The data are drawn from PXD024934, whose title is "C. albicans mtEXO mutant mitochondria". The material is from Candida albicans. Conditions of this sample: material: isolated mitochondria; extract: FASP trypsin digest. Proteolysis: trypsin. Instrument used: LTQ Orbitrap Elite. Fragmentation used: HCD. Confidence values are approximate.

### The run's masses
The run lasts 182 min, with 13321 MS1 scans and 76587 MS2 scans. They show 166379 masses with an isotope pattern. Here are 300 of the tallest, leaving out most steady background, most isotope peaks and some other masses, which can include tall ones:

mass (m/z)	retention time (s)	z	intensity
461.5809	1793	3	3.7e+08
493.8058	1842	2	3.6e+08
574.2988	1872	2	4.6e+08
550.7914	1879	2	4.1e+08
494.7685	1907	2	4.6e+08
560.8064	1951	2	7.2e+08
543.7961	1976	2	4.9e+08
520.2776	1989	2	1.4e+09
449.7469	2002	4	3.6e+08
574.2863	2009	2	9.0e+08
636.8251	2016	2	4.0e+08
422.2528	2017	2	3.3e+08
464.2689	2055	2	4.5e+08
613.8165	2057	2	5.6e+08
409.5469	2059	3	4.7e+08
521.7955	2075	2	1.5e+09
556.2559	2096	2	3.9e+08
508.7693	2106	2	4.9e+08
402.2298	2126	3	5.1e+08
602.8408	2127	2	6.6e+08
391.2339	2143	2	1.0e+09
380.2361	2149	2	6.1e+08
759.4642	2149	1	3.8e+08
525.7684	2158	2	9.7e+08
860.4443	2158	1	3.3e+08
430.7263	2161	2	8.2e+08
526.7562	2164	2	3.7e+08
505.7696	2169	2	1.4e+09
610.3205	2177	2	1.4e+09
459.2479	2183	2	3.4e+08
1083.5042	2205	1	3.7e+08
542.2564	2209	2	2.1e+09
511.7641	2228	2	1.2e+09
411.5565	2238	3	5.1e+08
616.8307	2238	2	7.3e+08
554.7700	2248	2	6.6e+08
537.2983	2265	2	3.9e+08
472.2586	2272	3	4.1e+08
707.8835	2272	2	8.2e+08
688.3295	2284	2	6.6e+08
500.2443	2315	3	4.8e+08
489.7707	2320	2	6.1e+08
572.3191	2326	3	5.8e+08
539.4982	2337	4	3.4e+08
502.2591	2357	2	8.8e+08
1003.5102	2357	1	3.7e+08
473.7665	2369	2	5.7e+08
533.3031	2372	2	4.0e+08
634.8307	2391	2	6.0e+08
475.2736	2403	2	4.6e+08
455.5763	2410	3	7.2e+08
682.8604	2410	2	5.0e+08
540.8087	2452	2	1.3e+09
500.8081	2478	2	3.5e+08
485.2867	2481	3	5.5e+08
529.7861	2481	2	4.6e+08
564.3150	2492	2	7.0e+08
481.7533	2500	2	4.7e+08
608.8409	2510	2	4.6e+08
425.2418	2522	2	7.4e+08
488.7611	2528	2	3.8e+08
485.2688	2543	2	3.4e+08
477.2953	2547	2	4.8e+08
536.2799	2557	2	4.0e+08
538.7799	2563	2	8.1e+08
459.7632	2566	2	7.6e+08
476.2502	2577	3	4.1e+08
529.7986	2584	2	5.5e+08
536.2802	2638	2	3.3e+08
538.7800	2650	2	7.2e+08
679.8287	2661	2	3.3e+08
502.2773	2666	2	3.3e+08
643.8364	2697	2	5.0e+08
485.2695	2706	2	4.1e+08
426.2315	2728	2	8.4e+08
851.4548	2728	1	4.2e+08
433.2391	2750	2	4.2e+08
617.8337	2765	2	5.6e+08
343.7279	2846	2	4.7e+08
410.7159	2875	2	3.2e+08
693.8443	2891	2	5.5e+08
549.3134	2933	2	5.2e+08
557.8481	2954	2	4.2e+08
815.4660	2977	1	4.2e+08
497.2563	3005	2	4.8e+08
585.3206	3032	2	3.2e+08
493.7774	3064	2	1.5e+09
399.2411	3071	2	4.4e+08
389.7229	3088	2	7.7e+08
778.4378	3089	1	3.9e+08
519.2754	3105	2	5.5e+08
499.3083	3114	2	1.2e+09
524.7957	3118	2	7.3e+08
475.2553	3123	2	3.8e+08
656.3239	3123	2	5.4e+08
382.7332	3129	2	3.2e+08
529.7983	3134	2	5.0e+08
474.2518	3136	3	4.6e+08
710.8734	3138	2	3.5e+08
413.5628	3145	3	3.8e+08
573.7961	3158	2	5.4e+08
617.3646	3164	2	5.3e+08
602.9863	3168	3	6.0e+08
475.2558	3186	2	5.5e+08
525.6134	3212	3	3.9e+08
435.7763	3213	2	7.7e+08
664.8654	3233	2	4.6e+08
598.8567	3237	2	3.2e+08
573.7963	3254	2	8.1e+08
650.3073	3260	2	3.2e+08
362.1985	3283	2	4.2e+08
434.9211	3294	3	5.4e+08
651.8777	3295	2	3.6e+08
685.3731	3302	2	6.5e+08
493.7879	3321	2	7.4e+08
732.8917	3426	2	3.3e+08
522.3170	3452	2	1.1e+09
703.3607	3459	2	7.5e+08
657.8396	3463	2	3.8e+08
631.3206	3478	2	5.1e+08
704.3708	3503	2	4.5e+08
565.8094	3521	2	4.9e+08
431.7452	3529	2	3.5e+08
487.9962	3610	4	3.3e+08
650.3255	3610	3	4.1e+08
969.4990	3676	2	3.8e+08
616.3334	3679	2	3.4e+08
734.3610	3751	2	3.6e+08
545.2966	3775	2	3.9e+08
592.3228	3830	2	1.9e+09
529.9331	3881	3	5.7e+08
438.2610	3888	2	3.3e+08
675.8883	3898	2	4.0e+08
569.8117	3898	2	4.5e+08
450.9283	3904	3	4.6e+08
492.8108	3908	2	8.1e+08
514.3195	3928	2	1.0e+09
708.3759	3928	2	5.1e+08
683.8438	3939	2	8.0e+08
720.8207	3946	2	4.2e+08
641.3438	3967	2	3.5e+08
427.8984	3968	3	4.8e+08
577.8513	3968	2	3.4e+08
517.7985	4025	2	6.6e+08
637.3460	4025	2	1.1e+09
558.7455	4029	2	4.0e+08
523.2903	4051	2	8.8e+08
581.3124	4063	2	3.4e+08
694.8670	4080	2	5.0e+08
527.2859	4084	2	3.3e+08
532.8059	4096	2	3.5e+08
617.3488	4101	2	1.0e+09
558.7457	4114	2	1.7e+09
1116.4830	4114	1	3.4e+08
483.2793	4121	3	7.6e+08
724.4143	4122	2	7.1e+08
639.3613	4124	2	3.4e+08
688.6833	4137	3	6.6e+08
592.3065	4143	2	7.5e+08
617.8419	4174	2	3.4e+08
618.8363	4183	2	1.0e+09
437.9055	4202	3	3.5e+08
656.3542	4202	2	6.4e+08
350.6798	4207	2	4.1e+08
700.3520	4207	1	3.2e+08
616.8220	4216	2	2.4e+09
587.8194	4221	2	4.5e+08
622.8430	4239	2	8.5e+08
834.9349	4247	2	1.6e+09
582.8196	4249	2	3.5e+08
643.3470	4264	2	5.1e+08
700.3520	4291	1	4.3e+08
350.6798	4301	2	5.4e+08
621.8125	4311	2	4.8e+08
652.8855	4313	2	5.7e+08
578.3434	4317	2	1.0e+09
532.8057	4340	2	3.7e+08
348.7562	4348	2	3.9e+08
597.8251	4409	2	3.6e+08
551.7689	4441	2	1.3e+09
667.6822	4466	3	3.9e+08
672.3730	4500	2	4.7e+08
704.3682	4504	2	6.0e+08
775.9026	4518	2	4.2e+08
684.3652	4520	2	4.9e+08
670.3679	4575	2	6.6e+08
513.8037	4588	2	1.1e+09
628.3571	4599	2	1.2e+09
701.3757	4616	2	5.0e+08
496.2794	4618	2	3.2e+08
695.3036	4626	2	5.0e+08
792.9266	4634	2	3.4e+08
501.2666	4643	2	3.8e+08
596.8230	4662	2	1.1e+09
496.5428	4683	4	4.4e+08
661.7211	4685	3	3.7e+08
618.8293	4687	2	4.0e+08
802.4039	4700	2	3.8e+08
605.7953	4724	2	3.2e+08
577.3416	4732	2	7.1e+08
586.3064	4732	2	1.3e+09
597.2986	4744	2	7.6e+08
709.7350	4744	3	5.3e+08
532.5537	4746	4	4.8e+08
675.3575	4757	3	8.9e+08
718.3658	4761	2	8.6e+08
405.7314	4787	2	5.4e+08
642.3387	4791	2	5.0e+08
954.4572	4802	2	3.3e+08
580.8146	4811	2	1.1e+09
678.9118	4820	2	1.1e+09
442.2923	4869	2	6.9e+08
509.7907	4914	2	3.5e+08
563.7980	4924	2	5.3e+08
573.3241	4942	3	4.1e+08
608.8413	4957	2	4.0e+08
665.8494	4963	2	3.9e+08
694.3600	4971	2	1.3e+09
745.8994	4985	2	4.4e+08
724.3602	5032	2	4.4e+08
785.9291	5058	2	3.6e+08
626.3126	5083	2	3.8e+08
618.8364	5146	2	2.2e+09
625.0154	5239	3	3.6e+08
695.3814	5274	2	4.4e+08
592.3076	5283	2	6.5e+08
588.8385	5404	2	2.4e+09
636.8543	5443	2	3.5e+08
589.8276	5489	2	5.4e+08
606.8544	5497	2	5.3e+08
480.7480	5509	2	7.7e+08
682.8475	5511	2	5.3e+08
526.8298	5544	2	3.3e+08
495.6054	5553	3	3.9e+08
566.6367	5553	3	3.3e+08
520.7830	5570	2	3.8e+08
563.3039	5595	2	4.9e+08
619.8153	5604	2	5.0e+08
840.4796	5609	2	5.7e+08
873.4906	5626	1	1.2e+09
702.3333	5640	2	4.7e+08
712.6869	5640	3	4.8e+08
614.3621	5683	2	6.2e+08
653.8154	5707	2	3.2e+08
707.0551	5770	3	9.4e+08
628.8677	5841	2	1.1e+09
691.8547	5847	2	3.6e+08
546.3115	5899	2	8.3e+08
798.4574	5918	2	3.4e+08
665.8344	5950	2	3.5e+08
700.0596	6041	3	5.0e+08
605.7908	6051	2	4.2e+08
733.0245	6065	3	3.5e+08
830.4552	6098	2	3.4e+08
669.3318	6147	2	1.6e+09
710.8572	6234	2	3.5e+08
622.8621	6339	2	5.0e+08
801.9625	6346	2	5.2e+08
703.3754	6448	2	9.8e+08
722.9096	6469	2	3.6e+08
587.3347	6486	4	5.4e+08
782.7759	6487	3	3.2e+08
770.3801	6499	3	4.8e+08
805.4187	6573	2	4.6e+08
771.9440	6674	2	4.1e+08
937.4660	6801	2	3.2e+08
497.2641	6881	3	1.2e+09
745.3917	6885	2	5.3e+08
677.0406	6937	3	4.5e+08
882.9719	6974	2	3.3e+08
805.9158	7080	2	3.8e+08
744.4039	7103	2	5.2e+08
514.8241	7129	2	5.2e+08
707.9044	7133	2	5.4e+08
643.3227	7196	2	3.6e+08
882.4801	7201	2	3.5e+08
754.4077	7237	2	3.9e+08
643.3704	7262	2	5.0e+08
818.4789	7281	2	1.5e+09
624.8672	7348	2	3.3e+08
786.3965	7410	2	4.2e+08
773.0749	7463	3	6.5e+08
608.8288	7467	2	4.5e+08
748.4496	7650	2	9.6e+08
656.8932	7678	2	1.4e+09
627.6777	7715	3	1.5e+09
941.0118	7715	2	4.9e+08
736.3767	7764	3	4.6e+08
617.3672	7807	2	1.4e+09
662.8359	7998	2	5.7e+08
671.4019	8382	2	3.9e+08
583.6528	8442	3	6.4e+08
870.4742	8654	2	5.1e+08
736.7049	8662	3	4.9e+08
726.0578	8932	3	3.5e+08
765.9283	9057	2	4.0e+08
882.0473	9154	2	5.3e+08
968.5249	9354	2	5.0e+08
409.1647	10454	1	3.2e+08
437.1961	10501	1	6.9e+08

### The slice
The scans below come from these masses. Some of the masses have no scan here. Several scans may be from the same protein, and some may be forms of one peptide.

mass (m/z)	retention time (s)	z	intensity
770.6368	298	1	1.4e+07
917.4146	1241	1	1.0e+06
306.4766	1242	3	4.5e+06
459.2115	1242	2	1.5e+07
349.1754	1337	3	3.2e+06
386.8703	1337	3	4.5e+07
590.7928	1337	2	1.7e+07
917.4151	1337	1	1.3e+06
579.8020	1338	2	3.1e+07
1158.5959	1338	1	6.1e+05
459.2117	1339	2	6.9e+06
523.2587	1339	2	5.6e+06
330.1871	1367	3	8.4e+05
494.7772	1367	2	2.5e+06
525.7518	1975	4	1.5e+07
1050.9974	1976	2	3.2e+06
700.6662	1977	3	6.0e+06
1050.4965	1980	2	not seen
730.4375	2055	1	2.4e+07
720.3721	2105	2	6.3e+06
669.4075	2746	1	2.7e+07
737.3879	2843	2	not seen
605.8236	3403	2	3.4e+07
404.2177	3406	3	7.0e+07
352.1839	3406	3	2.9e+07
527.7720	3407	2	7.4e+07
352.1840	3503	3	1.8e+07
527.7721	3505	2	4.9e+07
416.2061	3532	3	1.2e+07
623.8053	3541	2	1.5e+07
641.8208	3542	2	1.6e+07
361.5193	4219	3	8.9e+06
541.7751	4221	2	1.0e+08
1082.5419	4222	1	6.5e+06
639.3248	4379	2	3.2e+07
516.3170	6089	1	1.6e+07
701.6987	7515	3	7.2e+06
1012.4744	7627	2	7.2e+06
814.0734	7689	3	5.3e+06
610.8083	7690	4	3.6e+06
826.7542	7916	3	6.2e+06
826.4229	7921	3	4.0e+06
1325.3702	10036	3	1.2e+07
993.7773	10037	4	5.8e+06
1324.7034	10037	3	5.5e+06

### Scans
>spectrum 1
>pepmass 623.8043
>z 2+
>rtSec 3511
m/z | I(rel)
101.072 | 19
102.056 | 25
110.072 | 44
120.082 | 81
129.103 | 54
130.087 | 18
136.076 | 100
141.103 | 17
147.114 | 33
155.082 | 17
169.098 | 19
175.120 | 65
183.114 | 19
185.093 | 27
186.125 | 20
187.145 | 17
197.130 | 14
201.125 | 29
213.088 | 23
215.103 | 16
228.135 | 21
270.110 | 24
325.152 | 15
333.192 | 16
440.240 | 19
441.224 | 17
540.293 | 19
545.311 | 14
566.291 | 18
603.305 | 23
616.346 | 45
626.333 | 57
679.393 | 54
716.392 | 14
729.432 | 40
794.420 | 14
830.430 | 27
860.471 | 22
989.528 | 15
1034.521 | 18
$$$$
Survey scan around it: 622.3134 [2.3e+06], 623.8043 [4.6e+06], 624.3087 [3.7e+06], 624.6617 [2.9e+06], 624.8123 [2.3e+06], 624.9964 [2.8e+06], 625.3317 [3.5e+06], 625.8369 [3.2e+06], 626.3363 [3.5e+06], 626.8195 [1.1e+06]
Sequences that fit:
  DPGFNLYHGAR - 0.99
What each peak is: y1 (175.120) | y4 (440.240) | y5 (603.305) | y6 (716.392) | y7 (830.430) | y9 (1034.521) | y10^2 (566.291) | b2 (213.088) | b3 (270.110) | a2 (185.093) | int(PG) (155.082) | int(NL) (228.135) | imm(H) (110.072) | imm(F) (120.082) | imm(Y) (136.076)
Likely co-fragmented peptide: GSNEMIAAEGIR (2+, m/z 624.31): y5 (545.311) | y6 (616.346) | y7 (729.432) | y8 (860.471)

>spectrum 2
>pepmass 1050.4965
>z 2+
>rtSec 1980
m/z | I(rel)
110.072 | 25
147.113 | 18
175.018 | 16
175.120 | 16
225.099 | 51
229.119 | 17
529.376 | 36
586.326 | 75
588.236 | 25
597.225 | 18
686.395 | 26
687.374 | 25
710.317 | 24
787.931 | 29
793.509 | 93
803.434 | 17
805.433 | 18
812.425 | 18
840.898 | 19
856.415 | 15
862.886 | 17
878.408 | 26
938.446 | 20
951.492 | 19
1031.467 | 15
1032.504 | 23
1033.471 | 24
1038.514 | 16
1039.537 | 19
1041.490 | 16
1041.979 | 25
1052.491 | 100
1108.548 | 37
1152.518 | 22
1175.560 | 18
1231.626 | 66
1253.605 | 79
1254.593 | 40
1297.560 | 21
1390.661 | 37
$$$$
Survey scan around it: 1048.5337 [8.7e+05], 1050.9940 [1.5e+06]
Sequences that fit:
  SHQDEISQHSFRPDSTTK - 0.90
What each peak is: y1 (147.113) | y8 (951.492) | y9 (1038.514) | y10 (1175.560) | y12 (1390.661) | y16^2 (938.446) | b2 (225.099) | b5 (597.225) | b6 (710.317) | prec-H2O^2 (1041.490) | prec-NH3^2 (1041.979) | imm(H) (110.072)

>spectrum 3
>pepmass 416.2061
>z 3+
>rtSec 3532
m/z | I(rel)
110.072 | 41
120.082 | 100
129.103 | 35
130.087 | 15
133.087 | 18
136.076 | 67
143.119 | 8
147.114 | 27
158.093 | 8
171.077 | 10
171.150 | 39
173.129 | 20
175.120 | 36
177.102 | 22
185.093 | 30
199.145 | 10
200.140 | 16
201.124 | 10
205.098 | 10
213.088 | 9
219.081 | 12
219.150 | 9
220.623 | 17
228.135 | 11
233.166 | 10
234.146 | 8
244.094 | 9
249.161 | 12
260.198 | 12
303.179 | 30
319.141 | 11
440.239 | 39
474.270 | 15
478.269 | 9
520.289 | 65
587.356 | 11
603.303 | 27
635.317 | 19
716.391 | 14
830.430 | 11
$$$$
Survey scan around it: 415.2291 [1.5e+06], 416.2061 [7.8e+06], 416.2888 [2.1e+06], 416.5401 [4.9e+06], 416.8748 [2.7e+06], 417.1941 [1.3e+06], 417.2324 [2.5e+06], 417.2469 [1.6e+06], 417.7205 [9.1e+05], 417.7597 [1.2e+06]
Same neutral mass as scan 1, at another charge and at about the same time. Recurring here: that scan's b2, y1, y4, y5, y6 and y7.
Sequences that fit:
  DPGFNLYHGAR - 0.99
What each peak is: y1 (175.120) | y3 (303.179) | y4 (440.239) | y4^2 (220.623) | y5 (603.303) | y6 (716.391) | y7 (830.430) | b2 (213.088) | y1-NH3 (158.093) | a2 (185.093) | int(GF-CO) (177.102) | int(NL-CO) (200.140) | int(GF) (205.098) | int(NL) (228.135) | int(GFN) (319.141) | imm(H) (110.072) | imm(F) (120.082) | imm(Y) (136.076)

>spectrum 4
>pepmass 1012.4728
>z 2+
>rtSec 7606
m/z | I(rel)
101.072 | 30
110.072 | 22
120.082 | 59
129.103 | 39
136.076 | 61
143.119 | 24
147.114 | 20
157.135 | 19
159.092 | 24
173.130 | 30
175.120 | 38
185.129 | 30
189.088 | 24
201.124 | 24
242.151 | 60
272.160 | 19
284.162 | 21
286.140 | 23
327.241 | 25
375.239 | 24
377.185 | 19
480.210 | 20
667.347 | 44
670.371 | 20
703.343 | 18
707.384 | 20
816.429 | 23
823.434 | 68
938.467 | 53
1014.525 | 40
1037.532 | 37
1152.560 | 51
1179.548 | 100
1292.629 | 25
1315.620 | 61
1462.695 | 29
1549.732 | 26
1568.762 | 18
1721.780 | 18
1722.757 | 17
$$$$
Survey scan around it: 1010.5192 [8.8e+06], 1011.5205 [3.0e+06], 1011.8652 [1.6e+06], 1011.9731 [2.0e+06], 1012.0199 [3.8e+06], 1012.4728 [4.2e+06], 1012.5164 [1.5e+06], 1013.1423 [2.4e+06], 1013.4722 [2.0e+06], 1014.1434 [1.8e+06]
Sequences that fit:
  TSLGDSFYDVDGVYESIR selected as M+1 - 0.99
What each peak is: y1 (175.120) | y3 (375.239) | y5 (667.347) | y7 (823.434) | y8 (938.467) | y9 (1037.532) | y10 (1152.560) | y11 (1315.620) | y12 (1462.695) | y13 (1549.732) | y15 (1721.780) | b2 (189.088) | b3-H2O (284.162) | int(SL-CO) (173.130) | int(SL) (201.124) | int(LGD) (286.140) | imm(F) (120.082) | imm(Y) (136.076)

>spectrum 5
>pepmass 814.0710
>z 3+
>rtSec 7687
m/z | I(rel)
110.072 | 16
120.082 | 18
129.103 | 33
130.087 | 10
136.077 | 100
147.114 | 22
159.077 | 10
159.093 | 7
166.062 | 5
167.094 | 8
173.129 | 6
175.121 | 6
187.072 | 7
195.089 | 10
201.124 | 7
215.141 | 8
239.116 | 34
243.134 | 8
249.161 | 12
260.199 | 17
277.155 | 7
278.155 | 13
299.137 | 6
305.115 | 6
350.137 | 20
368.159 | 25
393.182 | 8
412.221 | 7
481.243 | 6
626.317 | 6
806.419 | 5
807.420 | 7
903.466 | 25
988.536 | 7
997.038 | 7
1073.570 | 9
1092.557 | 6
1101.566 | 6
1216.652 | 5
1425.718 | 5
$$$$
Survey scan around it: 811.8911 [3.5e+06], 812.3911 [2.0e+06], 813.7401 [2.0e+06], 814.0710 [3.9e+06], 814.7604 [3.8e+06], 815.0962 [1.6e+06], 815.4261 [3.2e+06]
Sequences that fit:
  THEIYSYSLEDLDKLEQDLK selected as M+1 - 0.90
What each peak is: y1 (147.114) | y2 (260.199) | y8 (988.536) | y10 (1216.652) | b2 (239.116) | b3 (368.159) | b4 (481.243) | y1-H2O (129.103) | y1-NH3 (130.087) | int(SL-CO) (173.129) | int(SL) (201.124) | int(EI-CO) (215.141) | int(EI) (243.134) | int(IY-CO) (249.161) | int(IY) (277.155) | imm(H) (110.072) | imm(Y) (136.077)

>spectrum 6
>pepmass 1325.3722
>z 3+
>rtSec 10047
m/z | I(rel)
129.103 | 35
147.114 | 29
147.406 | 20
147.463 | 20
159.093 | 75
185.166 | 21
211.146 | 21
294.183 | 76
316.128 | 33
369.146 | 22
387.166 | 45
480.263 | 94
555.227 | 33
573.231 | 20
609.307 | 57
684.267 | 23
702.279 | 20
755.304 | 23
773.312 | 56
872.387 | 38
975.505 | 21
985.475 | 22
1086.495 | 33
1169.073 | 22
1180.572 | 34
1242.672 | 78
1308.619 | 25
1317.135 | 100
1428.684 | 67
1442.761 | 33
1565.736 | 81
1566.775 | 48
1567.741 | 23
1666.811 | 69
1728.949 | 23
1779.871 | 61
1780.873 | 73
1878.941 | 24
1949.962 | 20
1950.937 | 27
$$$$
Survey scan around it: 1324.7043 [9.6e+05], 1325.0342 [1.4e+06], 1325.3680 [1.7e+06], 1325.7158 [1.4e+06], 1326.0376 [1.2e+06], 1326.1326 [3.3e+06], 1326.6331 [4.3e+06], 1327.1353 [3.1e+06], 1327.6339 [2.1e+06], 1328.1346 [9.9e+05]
Sequences that fit:
  VIGC(cam)SPQSVLFGQKPLEQEYGVISLPLDVTDIDNIK selected as M+2 - 0.55
What each peak is: y1 (147.114) | y11 (1242.672) | y13 (1442.761) | y1-H2O (129.103) | a2 (185.166)

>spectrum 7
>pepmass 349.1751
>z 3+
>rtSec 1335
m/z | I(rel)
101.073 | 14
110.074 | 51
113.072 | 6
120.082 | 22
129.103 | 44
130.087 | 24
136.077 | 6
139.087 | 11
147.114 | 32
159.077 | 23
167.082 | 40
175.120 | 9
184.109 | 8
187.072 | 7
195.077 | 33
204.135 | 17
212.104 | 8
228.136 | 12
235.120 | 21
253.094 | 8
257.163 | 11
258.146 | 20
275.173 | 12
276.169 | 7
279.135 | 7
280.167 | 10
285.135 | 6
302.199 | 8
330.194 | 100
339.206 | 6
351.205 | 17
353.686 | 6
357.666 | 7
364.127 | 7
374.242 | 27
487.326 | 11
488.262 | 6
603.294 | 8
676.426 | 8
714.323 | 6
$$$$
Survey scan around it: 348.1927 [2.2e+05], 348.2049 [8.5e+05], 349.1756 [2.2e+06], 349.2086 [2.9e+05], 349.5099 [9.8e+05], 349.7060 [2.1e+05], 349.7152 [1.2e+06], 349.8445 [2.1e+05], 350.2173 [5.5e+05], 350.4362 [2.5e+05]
Sequences that fit:
  KDAQDHFGK - 0.99
What each peak is: y1 (147.114) | y2 (204.135) | y3 (351.205) | y4 (488.262) | y5 (603.294) | y1-H2O (129.103) | y1-NH3 (130.087) | y6-NH3 (714.323) | y6-NH3^2 (357.666) | imm(H) (110.074) | imm(F) (120.082)

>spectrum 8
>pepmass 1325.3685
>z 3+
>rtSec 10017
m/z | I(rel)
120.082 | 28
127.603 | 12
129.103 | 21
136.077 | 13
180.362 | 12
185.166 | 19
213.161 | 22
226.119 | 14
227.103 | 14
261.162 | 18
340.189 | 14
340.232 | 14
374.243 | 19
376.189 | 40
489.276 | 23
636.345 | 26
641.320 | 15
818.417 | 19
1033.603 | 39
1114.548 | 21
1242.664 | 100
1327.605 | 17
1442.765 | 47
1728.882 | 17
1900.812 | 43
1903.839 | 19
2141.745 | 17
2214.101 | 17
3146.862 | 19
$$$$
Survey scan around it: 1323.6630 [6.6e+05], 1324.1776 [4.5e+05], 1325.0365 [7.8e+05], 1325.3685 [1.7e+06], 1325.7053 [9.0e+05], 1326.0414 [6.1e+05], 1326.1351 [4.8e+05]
Sequences that fit:
  VIGC(cam)SPQSVLFGQKPLEQEYGVISLPLDVTDIDNIK selected as M+2 - 0.55
What each peak is: y3 (374.243) | y4 (489.276) | y7 (818.417) | y11 (1242.664) | y13 (1442.765) | b2 (213.161) | y1-H2O (129.103) | a2 (185.166) | int(PQ) (226.119) | int(LF) (261.162) | int(PLE) (340.189) | int(PLDVTD) (641.320) | imm(F) (120.082) | imm(Y) (136.077)

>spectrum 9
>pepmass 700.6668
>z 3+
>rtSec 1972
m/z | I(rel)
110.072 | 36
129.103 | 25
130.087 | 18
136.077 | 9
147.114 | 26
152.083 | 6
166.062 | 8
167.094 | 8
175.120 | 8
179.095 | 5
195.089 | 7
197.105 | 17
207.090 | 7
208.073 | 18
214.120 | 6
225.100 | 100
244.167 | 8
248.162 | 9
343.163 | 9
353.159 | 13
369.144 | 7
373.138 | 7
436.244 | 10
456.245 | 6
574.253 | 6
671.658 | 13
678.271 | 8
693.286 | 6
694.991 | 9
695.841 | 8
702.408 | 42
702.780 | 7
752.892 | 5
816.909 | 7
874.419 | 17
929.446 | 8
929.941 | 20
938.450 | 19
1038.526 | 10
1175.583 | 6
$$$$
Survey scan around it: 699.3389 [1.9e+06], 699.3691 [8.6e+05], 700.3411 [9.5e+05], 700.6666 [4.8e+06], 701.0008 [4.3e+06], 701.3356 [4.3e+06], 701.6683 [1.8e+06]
Same neutral mass as scan 2, in a different charge state and at about the same time. Recurring here: that scan's b2, y1, y9, y10 and y16^2.
Sequences that fit:
  SHQDEISQHSFRPDSTTK - 0.99
What each peak is: y1 (147.114) | y2 (248.162) | y4 (436.244) | y9 (1038.526) | y10 (1175.583) | y12^2 (695.841) | y14^2 (816.909) | y15^2 (874.419) | y16^2 (938.450) | y17^3 (671.658) | b2 (225.100) | b3 (353.159) | y1-H2O (129.103) | y1-NH3 (130.087) | y16-H2O^2 (929.446) | y16-NH3^2 (929.941) | b2-H2O (207.090) | b6-NH3 (693.286) | a2 (197.105) | prec-NH3^3 (694.991) | int(QDE) (373.138) | imm(H) (110.072)

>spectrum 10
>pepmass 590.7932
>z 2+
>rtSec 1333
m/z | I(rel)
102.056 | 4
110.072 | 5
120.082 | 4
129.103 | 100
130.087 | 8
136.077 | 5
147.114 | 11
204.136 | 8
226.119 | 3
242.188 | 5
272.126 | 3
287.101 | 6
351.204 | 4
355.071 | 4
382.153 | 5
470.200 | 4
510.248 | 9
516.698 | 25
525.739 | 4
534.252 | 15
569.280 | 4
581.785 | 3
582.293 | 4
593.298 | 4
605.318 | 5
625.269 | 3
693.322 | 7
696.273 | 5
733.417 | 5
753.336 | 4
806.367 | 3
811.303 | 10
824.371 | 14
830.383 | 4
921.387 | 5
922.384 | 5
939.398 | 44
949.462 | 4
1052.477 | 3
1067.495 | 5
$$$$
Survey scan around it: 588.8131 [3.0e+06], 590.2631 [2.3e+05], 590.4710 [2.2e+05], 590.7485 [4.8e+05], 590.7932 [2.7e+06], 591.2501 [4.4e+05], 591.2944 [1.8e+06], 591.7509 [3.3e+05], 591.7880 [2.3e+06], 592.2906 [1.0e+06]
Relative to scan 7, the neutral mass is about 135.07 Da heavier. The two peak together, so the shorter may have broken off the longer in the ion source. Recurring here: that scan's y1, y2 and y3.
Sequences that fit:
  LKDAQDHFGK and a sodium ion in place of a proton (+21.982 Da), position not fixed by the fragments - 0.90
What each peak is: y1 (147.114) | y2 (204.136) | y3 (351.204) | y5 (625.269) | y6 (753.336) | y7 (824.371) | y8 (939.398) | y8^2 (470.200) | y9 (1067.495) | y9^2 (534.252) | b2 (242.188) | b6 (693.322) | b7 (830.383) | y1-H2O (129.103) | y1-NH3 (130.087) | y7-H2O (806.367) | y8-H2O (921.387) | y9-NH3^2 (525.739) | prec-H2O^2 (581.785) | imm(H) (110.072) | imm(F) (120.082) | y8-H2O isotope (922.384)

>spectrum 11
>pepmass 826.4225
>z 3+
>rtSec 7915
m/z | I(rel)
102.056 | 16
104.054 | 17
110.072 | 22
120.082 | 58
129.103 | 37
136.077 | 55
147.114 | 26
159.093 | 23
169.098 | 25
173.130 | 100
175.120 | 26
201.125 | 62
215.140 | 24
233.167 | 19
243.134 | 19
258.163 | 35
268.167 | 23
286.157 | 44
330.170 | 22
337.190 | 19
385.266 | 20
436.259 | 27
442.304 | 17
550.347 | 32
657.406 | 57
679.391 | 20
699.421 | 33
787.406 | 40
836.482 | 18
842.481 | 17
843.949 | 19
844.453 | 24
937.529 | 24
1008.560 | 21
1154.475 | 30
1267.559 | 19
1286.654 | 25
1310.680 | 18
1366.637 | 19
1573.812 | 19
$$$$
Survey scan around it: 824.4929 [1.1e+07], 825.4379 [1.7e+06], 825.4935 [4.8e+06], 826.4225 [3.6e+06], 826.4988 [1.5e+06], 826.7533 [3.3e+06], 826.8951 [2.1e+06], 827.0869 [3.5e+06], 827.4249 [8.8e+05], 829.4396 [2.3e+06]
Sequences that fit:
  SLEEANFISSIDYATHGGSIPLR - 0.90
What each peak is: y1 (175.120) | y7 (699.421) | y8 (836.482) | y9 (937.529) | y10 (1008.560) | y12 (1286.654) | y15 (1573.812) | y15^2 (787.406) | y16^2 (843.949) | b2 (201.125) | b3 (330.170) | a2 (173.130) | int(LE-CO) (215.140) | int(LE) (243.134) | imm(E) (102.056) | imm(H) (110.072) | imm(F) (120.082) | imm(Y) (136.077) | y16^2 isotope (844.453)

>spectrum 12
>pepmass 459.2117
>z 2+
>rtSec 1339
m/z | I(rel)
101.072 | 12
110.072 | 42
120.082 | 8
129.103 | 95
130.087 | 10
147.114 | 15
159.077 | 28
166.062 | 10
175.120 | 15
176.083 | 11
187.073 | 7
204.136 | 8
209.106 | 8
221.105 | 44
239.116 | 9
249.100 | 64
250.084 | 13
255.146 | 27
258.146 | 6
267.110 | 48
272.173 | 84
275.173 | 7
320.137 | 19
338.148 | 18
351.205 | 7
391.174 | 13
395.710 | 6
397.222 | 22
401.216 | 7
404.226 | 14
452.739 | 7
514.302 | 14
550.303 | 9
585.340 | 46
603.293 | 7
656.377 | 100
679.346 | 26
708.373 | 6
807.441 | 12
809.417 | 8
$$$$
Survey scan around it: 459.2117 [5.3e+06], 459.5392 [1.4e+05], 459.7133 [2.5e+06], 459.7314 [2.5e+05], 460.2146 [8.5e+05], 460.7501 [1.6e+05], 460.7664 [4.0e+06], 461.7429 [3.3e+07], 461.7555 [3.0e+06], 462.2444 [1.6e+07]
Against scan 7, the neutral mass is about 128.09 Da lighter. The peaks in common include scan 7's y1, y2, y3 and y5.
Sequences that fit:
  DAQDHFGK - 0.90
What each peak is: y1 (147.114) | y2 (204.136) | y3 (351.205) | y5 (603.293) | b2 (187.073) | y1-H2O (129.103) | y1-NH3 (130.087) | a2 (159.077) | imm(Q) (101.072) | imm(H) (110.072) | imm(F) (120.082)

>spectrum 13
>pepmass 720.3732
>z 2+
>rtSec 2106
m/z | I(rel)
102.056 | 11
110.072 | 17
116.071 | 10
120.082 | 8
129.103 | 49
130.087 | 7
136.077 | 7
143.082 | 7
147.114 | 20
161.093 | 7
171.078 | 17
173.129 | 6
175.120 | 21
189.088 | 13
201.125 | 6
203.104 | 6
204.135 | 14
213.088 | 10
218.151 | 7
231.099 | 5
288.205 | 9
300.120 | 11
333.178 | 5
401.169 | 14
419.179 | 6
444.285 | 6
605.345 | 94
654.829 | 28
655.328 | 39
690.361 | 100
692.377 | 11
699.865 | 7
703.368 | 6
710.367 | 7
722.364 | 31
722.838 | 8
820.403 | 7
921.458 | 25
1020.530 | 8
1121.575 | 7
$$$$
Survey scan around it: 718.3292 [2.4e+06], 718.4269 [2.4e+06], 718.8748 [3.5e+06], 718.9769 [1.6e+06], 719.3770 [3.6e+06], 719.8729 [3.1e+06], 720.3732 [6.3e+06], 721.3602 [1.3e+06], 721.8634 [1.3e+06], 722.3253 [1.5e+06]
Sequences that fit:
  KLNNETTSAFEGK selected as M+1 - 0.65
What each peak is: y1 (147.114) | y2 (204.135) | y3 (333.178) | y1-H2O (129.103) | y1-NH3 (130.087) | imm(E) (102.056) | imm(F) (120.082)

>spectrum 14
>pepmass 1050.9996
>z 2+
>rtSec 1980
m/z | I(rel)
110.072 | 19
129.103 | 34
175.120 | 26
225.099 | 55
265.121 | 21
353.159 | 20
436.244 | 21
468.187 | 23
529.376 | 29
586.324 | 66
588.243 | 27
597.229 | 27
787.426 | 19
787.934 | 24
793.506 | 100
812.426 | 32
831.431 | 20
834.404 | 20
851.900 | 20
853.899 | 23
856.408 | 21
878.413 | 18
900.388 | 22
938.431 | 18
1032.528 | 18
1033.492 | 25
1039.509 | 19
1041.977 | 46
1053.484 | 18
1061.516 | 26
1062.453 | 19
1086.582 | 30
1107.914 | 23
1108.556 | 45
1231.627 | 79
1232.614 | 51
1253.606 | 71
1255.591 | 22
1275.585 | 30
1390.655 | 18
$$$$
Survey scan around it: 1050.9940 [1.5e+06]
Sequences that fit:
  SHQDEISQHSFRPDSTTK selected as M+1 - 0.90
What each peak is: y4 (436.244) | y12 (1390.655) | b2 (225.099) | b3 (353.159) | b4 (468.187) | b5 (597.229) | b9 (1062.453) | y1-H2O (129.103) | prec-NH3^2 (1041.977) | imm(H) (110.072)

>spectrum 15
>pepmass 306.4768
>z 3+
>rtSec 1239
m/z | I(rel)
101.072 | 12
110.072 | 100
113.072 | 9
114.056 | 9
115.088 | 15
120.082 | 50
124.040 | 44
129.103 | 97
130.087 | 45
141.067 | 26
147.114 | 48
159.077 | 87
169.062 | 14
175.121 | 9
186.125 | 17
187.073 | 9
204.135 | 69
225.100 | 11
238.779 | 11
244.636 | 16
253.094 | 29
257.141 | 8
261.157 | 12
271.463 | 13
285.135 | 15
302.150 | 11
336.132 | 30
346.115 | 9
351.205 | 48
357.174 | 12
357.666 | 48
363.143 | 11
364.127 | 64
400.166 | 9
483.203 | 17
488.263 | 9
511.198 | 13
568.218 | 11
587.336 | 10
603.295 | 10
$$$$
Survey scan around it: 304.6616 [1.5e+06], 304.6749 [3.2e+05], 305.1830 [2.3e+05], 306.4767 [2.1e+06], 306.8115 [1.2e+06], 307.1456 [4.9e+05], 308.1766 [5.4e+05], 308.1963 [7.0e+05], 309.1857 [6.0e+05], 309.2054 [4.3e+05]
Same neutral mass as scan 12, in a different charge state, but 2 min earlier. The peaks in common include that scan's b2, y1, y2, y3 and y5.
Sequences that fit:
  DAQDHFGK - 0.99
What each peak is: y1 (147.114) | y2 (204.135) | y3 (351.205) | y4 (488.263) | y4^2 (244.636) | y5 (603.295) | y5^2 (302.150) | b2 (187.073) | y1-H2O (129.103) | y1-NH3 (130.087) | y2-H2O (186.125) | y6-H2O^2 (357.174) | y6-NH3^2 (357.666) | b2-H2O (169.062) | a2 (159.077) | int(DH-CO) (225.100) | int(DH) (253.094) | int(HF-CO) (257.141) | int(HF) (285.135) | int(DHF) (400.166) | imm(Q) (101.072) | imm(H) (110.072) | imm(F) (120.082)

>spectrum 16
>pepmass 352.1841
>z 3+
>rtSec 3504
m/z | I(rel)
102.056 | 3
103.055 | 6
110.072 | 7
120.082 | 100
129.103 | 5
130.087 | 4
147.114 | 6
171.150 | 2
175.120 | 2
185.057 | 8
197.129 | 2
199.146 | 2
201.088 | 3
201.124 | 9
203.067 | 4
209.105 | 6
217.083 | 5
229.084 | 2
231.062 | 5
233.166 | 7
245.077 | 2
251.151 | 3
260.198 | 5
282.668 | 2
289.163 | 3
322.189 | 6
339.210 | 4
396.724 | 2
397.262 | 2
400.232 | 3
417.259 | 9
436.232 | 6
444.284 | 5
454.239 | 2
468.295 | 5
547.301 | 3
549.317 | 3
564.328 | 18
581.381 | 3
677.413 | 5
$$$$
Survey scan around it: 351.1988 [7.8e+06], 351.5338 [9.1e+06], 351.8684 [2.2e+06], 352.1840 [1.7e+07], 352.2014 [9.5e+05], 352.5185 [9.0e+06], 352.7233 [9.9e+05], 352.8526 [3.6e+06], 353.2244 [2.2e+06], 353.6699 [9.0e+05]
Sequences that fit:
  FDDLFNRK - 0.99
What each peak is: y1 (147.114) | y3 (417.259) | y4 (564.328) | y4^2 (282.668) | y5 (677.413) | y5^2 (339.210) | y6^2 (396.724) | y7^2 (454.239) | y1-H2O (129.103) | y1-NH3 (130.087) | y3-NH3 (400.232) | y4-NH3 (547.301) | int(DD-CO) (203.067) | int(DD) (231.062) | imm(F) (120.082)

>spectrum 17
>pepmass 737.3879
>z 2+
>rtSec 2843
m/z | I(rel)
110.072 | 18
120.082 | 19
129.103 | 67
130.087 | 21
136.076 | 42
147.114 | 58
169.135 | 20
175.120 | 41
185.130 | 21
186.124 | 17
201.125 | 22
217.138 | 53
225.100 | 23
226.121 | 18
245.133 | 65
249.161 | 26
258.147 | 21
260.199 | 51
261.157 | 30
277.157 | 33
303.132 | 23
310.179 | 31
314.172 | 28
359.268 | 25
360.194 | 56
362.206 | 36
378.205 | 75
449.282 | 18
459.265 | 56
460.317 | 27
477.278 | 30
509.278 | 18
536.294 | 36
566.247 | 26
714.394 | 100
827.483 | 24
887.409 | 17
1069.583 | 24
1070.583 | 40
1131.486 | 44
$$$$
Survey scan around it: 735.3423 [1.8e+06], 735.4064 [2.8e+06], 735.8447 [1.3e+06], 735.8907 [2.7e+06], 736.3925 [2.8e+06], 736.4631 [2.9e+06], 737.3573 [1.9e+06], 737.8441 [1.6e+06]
Sequences that fit:
  TSNVN(deam)QLPSQNLR selected as M+2 - 0.50
  TSNVNQ(deam)LPSQNLR selected as M+2 - 0.15
What each peak is for the leading candidate: y1 (175.120) | y6 (714.394) | y7 (827.483) | b3 (303.132)

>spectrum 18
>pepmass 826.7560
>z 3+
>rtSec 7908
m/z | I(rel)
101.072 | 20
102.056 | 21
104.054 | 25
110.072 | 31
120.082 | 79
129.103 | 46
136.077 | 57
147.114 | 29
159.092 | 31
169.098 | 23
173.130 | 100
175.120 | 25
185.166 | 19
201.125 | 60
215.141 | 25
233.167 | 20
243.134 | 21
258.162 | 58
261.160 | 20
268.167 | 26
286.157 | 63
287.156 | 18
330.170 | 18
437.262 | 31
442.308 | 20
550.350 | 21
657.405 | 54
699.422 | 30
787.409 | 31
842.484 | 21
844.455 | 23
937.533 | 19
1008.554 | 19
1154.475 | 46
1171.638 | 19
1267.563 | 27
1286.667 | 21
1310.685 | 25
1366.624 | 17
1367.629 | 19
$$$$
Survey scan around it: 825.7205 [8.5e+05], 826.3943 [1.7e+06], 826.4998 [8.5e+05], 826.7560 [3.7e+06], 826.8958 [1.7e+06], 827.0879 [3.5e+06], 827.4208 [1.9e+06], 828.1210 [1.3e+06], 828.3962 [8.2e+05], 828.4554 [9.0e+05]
Sequences that fit:
  SLEEANFISSIDYATHGGSIPLR selected as M+1 - 0.90
What each peak is: y1 (175.120) | y7 (699.422) | y9 (937.533) | y10 (1008.554) | y11 (1171.638) | y12 (1286.667) | y15^2 (787.409) | b2 (201.125) | b3 (330.170) | a2 (173.130) | imm(E) (102.056) | imm(H) (110.072) | imm(F) (120.082) | imm(Y) (136.077)

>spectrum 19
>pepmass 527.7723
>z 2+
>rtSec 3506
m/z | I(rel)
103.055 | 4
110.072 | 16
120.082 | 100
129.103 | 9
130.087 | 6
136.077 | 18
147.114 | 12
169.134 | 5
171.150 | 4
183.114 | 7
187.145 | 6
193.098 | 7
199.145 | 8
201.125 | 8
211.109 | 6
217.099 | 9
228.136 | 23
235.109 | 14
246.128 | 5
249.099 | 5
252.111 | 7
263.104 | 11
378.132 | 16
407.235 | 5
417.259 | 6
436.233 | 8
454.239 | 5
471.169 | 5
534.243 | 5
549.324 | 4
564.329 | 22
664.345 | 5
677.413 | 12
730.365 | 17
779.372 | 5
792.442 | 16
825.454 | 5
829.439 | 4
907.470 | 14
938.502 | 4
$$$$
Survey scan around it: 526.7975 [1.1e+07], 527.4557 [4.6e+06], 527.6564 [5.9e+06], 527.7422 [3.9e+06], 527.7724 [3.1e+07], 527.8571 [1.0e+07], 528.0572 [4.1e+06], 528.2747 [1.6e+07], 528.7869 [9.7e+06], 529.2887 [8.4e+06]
Same neutral mass as scan 16, in a different charge state and at about the same time. Recurring here: that scan's y1, y3, y4, y5 and y7^2.
Sequences that fit:
  FDDLFNRK - 0.99
What each peak is: y1 (147.114) | y3 (417.259) | y4 (564.329) | y5 (677.413) | y6 (792.442) | y7 (907.470) | y7^2 (454.239) | b2 (263.104) | b3 (378.132) | y1-H2O (129.103) | y1-NH3 (130.087) | a2 (235.109) | imm(F) (120.082)

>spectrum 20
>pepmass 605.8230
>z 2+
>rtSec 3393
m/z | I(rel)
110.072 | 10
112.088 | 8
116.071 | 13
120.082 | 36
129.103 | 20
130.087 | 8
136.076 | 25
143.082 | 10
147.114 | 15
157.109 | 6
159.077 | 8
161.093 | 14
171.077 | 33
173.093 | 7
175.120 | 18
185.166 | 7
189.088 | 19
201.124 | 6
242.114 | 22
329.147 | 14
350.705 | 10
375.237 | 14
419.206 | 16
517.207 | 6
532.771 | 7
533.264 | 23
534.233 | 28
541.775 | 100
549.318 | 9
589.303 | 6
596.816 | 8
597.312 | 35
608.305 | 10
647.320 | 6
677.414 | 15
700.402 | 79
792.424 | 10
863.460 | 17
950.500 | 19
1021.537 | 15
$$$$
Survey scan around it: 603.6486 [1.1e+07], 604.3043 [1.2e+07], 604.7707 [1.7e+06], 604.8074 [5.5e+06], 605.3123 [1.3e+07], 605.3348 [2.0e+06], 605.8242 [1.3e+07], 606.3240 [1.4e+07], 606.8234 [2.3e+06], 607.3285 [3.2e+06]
Against scan 19, this peptide measures about 156.10 Da heavier. The peaks in common include scan 19's y1 and y5. Shifted by that mass: scan 19's b2 to 419.206 (b3 here), b3 to 534.233 (b4 here).
Sequences that fit:
  RFDDLFNRK - 0.99
What each peak is: y1 (147.114) | y5 (677.414) | b3 (419.206) | b4 (534.233) | b5 (647.320) | b8^2 (532.771) | y1-H2O (129.103) | y1-NH3 (130.087) | b4-NH3 (517.207) | prec-H2O^2 (596.816) | prec-NH3^2 (597.312) | imm(R-NH3) (112.088) | imm(F) (120.082)

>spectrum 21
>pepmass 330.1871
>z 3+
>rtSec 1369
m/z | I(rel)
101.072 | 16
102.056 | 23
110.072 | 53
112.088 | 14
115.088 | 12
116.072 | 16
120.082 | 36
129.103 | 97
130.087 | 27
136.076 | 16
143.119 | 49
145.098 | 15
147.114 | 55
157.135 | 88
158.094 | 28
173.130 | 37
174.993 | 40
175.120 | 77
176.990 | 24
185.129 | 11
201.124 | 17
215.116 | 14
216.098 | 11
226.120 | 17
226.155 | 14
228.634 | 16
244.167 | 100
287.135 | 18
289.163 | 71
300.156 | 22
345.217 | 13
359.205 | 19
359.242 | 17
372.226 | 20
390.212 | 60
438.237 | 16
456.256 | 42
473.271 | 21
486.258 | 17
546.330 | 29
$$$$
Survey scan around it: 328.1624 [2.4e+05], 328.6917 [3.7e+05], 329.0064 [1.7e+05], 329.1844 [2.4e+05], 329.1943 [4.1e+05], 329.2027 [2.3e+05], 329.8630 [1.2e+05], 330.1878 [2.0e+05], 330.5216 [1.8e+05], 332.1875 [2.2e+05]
Sequences that fit:
  KVEEITGGR - 0.99
What each peak is: y1 (175.120) | y3 (289.163) | y4 (390.212) | b4 (486.258) | y1-NH3 (158.094) | y2-NH3 (215.116) | int(TGG) (216.098) | imm(E) (102.056) | imm(R-NH3) (112.088)

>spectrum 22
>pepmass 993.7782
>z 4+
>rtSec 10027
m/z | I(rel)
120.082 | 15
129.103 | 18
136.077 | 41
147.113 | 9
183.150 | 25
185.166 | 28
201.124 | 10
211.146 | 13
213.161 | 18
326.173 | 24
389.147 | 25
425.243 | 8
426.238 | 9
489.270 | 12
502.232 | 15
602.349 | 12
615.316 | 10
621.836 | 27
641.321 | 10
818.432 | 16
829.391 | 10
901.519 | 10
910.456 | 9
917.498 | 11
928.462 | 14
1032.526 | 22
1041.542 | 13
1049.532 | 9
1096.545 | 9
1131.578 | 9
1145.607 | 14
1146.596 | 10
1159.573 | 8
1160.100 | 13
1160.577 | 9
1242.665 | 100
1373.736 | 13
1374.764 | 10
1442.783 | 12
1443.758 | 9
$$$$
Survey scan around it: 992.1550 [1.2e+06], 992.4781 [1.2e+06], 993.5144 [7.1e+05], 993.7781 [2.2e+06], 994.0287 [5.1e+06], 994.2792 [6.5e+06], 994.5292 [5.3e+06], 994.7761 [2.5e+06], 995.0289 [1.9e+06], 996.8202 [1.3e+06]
Sequences that fit:
  VIGC(cam)SPQSVLFGQKPLEQEYGVISLPLDVTDIDNIK - 0.90
What each peak is: y1 (147.113) | y4 (489.270) | y5 (602.349) | y7 (818.432) | y8 (917.498) | y9 (1032.526) | y10 (1145.607) | y11 (1242.665) | y11^2 (621.836) | y13 (1442.783) | b2 (213.161) | b8 (829.391) | b9 (928.462) | b10 (1041.542) | b19^2 (1049.532) | b21^2 (1159.573) | y1-H2O (129.103) | b9-H2O (910.456) | a2 (185.166) | int(PL-CO) (183.150) | int(IS) (201.124) | int(PL) (211.146) | int(PLD) (326.173) | int(PLDV) (425.243) | int(PLDVTD) (641.321) | imm(F) (120.082) | imm(Y) (136.077)

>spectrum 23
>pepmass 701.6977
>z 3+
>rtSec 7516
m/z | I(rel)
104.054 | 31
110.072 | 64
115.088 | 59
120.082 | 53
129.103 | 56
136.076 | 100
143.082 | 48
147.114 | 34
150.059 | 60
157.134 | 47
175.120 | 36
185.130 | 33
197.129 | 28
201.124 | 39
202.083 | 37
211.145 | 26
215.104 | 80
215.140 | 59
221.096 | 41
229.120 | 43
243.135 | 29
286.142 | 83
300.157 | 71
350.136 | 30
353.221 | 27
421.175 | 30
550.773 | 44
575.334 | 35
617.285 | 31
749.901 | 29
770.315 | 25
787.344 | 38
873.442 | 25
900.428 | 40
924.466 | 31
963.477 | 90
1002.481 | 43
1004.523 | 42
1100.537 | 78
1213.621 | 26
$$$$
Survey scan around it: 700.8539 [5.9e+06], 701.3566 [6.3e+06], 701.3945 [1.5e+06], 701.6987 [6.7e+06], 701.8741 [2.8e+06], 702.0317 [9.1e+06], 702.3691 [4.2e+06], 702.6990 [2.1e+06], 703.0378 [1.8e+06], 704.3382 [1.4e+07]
Sequences that fit:
  AAIDAYALTLHGEMAPFGVR - 0.90
What each peak is: y1 (175.120) | y5 (575.334) | y9 (963.477) | y10 (1100.537) | y10^2 (550.773) | y11 (1213.621) | y14^2 (749.901) | y17^2 (924.466) | b2 (143.082) | a2 (115.088) | int(AID) (300.157) | int(DAY) (350.136) | int(DAYA) (421.175) | imm(M) (104.054) | imm(H) (110.072) | imm(F) (120.082) | imm(Y) (136.076)

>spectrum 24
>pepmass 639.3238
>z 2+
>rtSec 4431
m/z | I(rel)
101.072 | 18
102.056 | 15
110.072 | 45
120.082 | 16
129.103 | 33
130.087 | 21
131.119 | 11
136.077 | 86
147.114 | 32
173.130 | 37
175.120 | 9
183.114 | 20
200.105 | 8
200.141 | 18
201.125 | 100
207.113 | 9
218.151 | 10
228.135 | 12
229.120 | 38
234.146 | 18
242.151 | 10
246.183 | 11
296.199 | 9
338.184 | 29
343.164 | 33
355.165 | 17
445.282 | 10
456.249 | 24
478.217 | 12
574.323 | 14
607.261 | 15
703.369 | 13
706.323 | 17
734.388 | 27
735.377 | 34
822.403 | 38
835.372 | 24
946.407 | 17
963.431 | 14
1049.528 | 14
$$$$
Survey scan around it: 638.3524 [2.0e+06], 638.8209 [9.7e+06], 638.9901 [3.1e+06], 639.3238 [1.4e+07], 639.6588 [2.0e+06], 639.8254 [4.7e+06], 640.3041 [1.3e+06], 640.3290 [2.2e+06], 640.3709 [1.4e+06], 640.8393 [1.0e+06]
Sequences that fit:
  DLNISPEQYAK - 0.95
What each peak is: y1 (147.114) | y2 (218.151) | y6 (735.377) | y7 (822.403) | y9 (1049.528) | b2 (229.120) | b3 (343.164) | b4 (456.249) | y1-H2O (129.103) | y1-NH3 (130.087) | y2-H2O (200.141) | a2 (201.125) | int(LN) (228.135) | int(PEQ) (355.165) | imm(Q) (101.072) | imm(E) (102.056) | imm(Y) (136.077)
Likely co-fragmented peptide: LSLQEVEDESK (2+, m/z 638.82): y2 (234.146) | y4 (478.217) | y5 (607.261) | y7 (835.372) | y8 (963.431)

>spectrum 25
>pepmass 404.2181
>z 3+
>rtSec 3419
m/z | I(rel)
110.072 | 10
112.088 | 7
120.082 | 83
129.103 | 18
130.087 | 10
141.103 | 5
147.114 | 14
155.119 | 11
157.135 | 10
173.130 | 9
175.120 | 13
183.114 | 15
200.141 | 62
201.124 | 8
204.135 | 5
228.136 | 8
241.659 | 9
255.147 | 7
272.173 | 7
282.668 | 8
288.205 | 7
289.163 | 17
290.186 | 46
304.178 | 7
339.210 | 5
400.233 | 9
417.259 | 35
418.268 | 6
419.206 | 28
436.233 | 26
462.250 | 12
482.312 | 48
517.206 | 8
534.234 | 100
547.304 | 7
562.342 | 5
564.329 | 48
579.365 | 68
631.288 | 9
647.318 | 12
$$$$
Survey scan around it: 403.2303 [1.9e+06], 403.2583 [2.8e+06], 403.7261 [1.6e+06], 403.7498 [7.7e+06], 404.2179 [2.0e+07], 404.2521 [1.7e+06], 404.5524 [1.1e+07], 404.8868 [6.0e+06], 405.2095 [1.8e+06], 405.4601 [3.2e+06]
Same neutral mass as scan 20, in a different charge state and at about the same time. Shared peaks include scan 20's b3, b4, b5 and y1.
Sequences that fit:
  RFDDLFNRK - 0.99
What each peak is: y1 (147.114) | y3 (417.259) | y4 (564.329) | y4^2 (282.668) | y5^2 (339.210) | b2 (304.178) | b3 (419.206) | b4 (534.234) | b5 (647.318) | y1-H2O (129.103) | y1-NH3 (130.087) | y3-NH3 (400.233) | y4-NH3 (547.304) | b4-NH3 (517.206) | imm(R-NH3) (112.088) | imm(F) (120.082)

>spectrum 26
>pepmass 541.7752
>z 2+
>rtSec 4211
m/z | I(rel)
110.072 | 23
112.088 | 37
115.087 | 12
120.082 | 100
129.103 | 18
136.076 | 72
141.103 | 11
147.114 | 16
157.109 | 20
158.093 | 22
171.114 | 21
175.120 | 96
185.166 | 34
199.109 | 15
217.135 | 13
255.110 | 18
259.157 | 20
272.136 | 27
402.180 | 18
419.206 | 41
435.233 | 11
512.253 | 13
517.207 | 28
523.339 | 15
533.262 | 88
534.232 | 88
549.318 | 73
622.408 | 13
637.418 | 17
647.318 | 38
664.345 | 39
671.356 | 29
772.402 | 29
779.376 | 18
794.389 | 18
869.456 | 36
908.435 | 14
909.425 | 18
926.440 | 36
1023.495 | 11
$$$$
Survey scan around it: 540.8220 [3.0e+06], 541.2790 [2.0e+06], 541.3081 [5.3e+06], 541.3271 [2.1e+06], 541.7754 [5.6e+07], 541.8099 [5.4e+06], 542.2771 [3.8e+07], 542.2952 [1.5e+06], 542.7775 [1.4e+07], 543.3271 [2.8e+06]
Relative to scan 20, this peptide measures about 128.10 Da lighter. Recurring here: that scan's b3, b4 and b5. Moved by the same mass: scan 20's y5 to 549.318 (y4 here).
Sequences that fit:
  RFDDLFNR - 0.99
What each peak is: y1 (175.120) | y4 (549.318) | y5 (664.345) | y6 (779.376) | y7 (926.440) | b3 (419.206) | b4 (534.232) | b5 (647.318) | b6 (794.389) | b7 (908.435) | y1-H2O (157.109) | y1-NH3 (158.093) | y2-NH3 (272.136) | b3-NH3 (402.180) | b4-NH3 (517.207) | prec-NH3^2 (533.262) | imm(R-NH3) (112.088) | imm(F) (120.082)

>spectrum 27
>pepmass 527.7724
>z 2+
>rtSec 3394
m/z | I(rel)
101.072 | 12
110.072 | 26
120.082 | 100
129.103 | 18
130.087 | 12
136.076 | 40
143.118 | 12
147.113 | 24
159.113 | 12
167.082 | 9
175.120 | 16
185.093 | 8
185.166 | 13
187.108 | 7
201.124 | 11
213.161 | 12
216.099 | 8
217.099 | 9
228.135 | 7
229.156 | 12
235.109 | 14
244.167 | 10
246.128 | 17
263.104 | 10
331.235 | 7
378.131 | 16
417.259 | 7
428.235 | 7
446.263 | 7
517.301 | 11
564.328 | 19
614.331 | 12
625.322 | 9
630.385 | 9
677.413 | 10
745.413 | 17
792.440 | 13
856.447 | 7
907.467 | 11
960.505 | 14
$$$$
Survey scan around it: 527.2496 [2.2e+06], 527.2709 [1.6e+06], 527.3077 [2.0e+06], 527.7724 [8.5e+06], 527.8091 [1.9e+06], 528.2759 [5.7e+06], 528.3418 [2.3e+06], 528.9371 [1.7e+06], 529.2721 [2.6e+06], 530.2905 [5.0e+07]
The same precursor as scan 19, but 2 min earlier. The peaks in common include that scan's b2, b3, y1, y3, y4, y5, y6 and y7.
Sequences that fit:
  FDDLFNRK - 0.99
What each peak is: y1 (147.113) | y3 (417.259) | y4 (564.328) | y5 (677.413) | y6 (792.440) | y7 (907.467) | b2 (263.104) | b3 (378.131) | y1-H2O (129.103) | y1-NH3 (130.087) | a2 (235.109) | imm(F) (120.082)

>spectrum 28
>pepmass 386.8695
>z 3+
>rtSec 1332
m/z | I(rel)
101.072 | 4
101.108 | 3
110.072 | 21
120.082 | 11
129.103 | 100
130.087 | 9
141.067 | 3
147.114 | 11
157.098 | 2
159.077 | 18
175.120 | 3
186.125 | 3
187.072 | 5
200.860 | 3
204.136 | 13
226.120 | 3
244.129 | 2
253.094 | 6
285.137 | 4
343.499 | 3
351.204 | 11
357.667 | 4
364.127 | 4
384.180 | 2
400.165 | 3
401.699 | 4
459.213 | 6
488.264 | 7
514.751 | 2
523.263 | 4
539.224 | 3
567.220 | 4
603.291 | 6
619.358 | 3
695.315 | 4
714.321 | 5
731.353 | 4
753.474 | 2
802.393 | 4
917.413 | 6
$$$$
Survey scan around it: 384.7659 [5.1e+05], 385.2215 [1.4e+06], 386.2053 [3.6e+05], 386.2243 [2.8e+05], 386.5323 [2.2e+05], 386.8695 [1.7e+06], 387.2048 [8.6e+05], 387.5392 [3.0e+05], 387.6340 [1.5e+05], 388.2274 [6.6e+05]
Relative to scan 10, the neutral mass is about 21.99 Da lighter. The peaks in common include scan 10's y1, y2 and y3. Moved by the same mass, divided by the ion's charge: scan 10's y5 to 603.291, y6 to 731.353, y7 to 802.393, y8 to 917.413, y8^2 to 459.213.
Sequences that fit:
  LKDAQDHFGK - 0.99
What each peak is: y1 (147.114) | y2 (204.136) | y3 (351.204) | y4 (488.264) | y5 (603.291) | y6 (731.353) | y7 (802.393) | y7^2 (401.699) | y8 (917.413) | y8^2 (459.213) | y9^2 (523.263) | y1-H2O (129.103) | y1-NH3 (130.087) | y2-H2O (186.125) | y6-NH3 (714.321) | y6-NH3^2 (357.667) | y9-NH3^2 (514.751) | int(DA-CO) (159.077) | int(DA) (187.072) | int(KD) (244.129) | int(DH) (253.094) | int(HF) (285.137) | int(DHF) (400.165) | imm(Q) (101.072) | imm(K) (101.108) | imm(H) (110.072) | imm(F) (120.082)

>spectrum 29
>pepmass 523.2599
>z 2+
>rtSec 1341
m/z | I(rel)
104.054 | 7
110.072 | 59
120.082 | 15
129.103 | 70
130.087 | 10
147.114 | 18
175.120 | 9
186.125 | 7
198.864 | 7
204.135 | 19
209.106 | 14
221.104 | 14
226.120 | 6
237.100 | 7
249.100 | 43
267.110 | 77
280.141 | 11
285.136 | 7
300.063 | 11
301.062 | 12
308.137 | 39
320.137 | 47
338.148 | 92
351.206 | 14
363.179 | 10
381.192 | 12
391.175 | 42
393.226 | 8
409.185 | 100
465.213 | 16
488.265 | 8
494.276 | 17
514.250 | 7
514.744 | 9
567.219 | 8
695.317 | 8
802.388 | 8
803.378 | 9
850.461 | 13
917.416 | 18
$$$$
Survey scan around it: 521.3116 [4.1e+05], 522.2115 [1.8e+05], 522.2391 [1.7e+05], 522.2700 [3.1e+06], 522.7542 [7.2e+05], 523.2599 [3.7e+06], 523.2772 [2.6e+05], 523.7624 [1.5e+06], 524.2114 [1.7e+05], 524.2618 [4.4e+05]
The same neutral mass as scan 7, in a different charge state and at about the same time. Recurring here: scan 7's y1, y2, y3 and y4.
Sequences that fit:
  KDAQDHFGK - 0.95
What each peak is: y1 (147.114) | y2 (204.135) | y3 (351.206) | y4 (488.265) | y7 (802.388) | y8 (917.416) | b6 (695.317) | y1-H2O (129.103) | y1-NH3 (130.087) | y2-H2O (186.125) | b2-H2O (226.120) | prec-H2O^2 (514.250) | prec-NH3^2 (514.744) | imm(H) (110.072) | imm(F) (120.082)

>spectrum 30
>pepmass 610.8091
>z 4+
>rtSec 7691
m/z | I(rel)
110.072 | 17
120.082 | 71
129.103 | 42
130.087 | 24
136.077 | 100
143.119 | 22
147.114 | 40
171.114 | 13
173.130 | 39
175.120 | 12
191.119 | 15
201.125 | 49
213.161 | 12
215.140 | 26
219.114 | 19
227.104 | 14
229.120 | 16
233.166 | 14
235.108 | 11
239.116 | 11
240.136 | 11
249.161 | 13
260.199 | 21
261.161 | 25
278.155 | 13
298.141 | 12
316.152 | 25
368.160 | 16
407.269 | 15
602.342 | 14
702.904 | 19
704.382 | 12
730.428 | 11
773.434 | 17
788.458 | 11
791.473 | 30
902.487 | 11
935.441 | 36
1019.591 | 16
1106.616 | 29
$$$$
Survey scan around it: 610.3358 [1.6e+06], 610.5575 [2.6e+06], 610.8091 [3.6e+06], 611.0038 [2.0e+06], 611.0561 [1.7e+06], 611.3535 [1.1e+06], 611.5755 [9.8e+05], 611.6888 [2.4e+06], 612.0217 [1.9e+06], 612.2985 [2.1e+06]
Sequences that fit:
  THEIYSYSLEDLDKLEQDLK selected as M+1 - 0.45
What each peak is: y1 (147.114) | y2 (260.199) | b2 (239.116) | b3 (368.160) | y1-H2O (129.103) | y1-NH3 (130.087) | imm(H) (110.072) | imm(Y) (136.077)

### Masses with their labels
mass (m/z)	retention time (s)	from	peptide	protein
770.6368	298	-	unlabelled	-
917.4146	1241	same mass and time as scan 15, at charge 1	DAQDHFGK	CSP37
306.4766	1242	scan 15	DAQDHFGK	CSP37
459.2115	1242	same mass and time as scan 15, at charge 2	DAQDHFGK	CSP37
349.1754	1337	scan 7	KDAQDHFGK	CSP37
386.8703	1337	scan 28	LKDAQDHFGK	CSP37
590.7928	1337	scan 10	LKDAQDHFGK + a sodium ion in place of a proton (+21.982 Da) (site open)	CSP37
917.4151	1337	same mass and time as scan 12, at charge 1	DAQDHFGK	CSP37
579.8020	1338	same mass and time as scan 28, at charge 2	LKDAQDHFGK	CSP37
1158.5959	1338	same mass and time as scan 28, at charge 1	LKDAQDHFGK	CSP37
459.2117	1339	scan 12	DAQDHFGK	CSP37
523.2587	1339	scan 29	KDAQDHFGK	CSP37
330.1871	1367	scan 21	KVEEITGGR	AYR2
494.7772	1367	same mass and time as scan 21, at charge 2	KVEEITGGR	AYR2
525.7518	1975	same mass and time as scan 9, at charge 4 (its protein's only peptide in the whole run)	SHQDEISQHSFRPDSTTK	Uncharacterized protein (Q5AP68) (rests on one peptide)
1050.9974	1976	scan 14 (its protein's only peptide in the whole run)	SHQDEISQHSFRPDSTTK selected as M+1	Uncharacterized protein (Q5AP68) (rests on one peptide)
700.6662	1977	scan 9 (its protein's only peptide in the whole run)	SHQDEISQHSFRPDSTTK	Uncharacterized protein (Q5AP68) (rests on one peptide)
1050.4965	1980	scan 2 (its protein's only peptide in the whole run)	SHQDEISQHSFRPDSTTK	Uncharacterized protein (Q5AP68) (rests on one peptide)
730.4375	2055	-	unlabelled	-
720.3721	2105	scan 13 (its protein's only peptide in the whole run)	KLNNETTSAFEGK selected as M+1 (uncertain)	Uncharacterized protein (Q5AP68), if the peptide is right (rests on one peptide)
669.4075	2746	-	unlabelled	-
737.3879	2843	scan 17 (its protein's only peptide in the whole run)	TSNVN(deam)QLPSQNLR selected as M+2 (uncertain)	Uncharacterized protein (Q5AP68), if the peptide is right (rests on one peptide)
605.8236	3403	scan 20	RFDDLFNRK	CSP37
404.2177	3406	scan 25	RFDDLFNRK	CSP37
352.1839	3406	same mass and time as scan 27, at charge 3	FDDLFNRK	CSP37
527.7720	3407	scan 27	FDDLFNRK	CSP37
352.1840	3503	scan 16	FDDLFNRK	CSP37
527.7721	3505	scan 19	FDDLFNRK	CSP37
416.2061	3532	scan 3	DPGFNLYHGAR	AYR2
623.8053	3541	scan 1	DPGFNLYHGAR	AYR2
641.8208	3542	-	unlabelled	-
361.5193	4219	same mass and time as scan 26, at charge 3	RFDDLFNR	CSP37
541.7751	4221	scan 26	RFDDLFNR	CSP37
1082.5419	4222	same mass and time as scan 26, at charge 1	RFDDLFNR	CSP37
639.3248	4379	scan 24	DLNISPEQYAK	AYR2
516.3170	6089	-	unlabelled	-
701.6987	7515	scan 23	AAIDAYALTLHGEMAPFGVR	AYR2
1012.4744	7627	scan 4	TSLGDSFYDVDGVYESIR selected as M+1	AYR2
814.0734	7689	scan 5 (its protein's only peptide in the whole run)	THEIYSYSLEDLDKLEQDLK selected as M+1	Uncharacterized protein (A0A1D8PRF3) (rests on one peptide)
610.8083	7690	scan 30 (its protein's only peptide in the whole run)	THEIYSYSLEDLDKLEQDLK selected as M+1 (only a guess)	Uncharacterized protein (A0A1D8PRF3), if the peptide is right (rests on one peptide)
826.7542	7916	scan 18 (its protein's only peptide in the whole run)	SLEEANFISSIDYATHGGSIPLR selected as M+1	Uncharacterized protein (A0A1D8PRF3) (rests on one peptide)
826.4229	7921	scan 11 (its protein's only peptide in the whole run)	SLEEANFISSIDYATHGGSIPLR	Uncharacterized protein (A0A1D8PRF3) (rests on one peptide)
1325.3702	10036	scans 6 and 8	VIGC(cam)SPQSVLFGQKPLEQEYGVISLPLDVTDIDNIK selected as M+2 (uncertain)	AYR2, if the peptide is right
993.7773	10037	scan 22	VIGC(cam)SPQSVLFGQKPLEQEYGVISLPLDVTDIDNIK	AYR2
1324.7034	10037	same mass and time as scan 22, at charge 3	VIGC(cam)SPQSVLFGQKPLEQEYGVISLPLDVTDIDNIK	AYR2

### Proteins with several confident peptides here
- Scans 1, 3, 4, 21, 22, 23 and 24: 6 peptides of Ayr2p (AYR2, A0A1D8PQ42). These scans cover residues 30-65, 70-78, 154-173, 193-210, 218-228 and 239-249 of its 297 residues. Scans 6 and 8 may belong here too.
- Scans 5, 11 and 18: 2 peptides of Uncharacterized protein (CAALFM_C703830CA, A0A1D8PRF3). These scans cover residues 2-21 and 106-128 of its 168 residues. Scan 30 may belong here too.
- Scans 7, 10, 12, 15, 16, 19, 20, 25, 26, 27, 28 and 29: 6 peptides of 37 kDa cell surface protein (CSP37, P53707). These scans cover residues 285-294 and 313-321 of its 321 residues.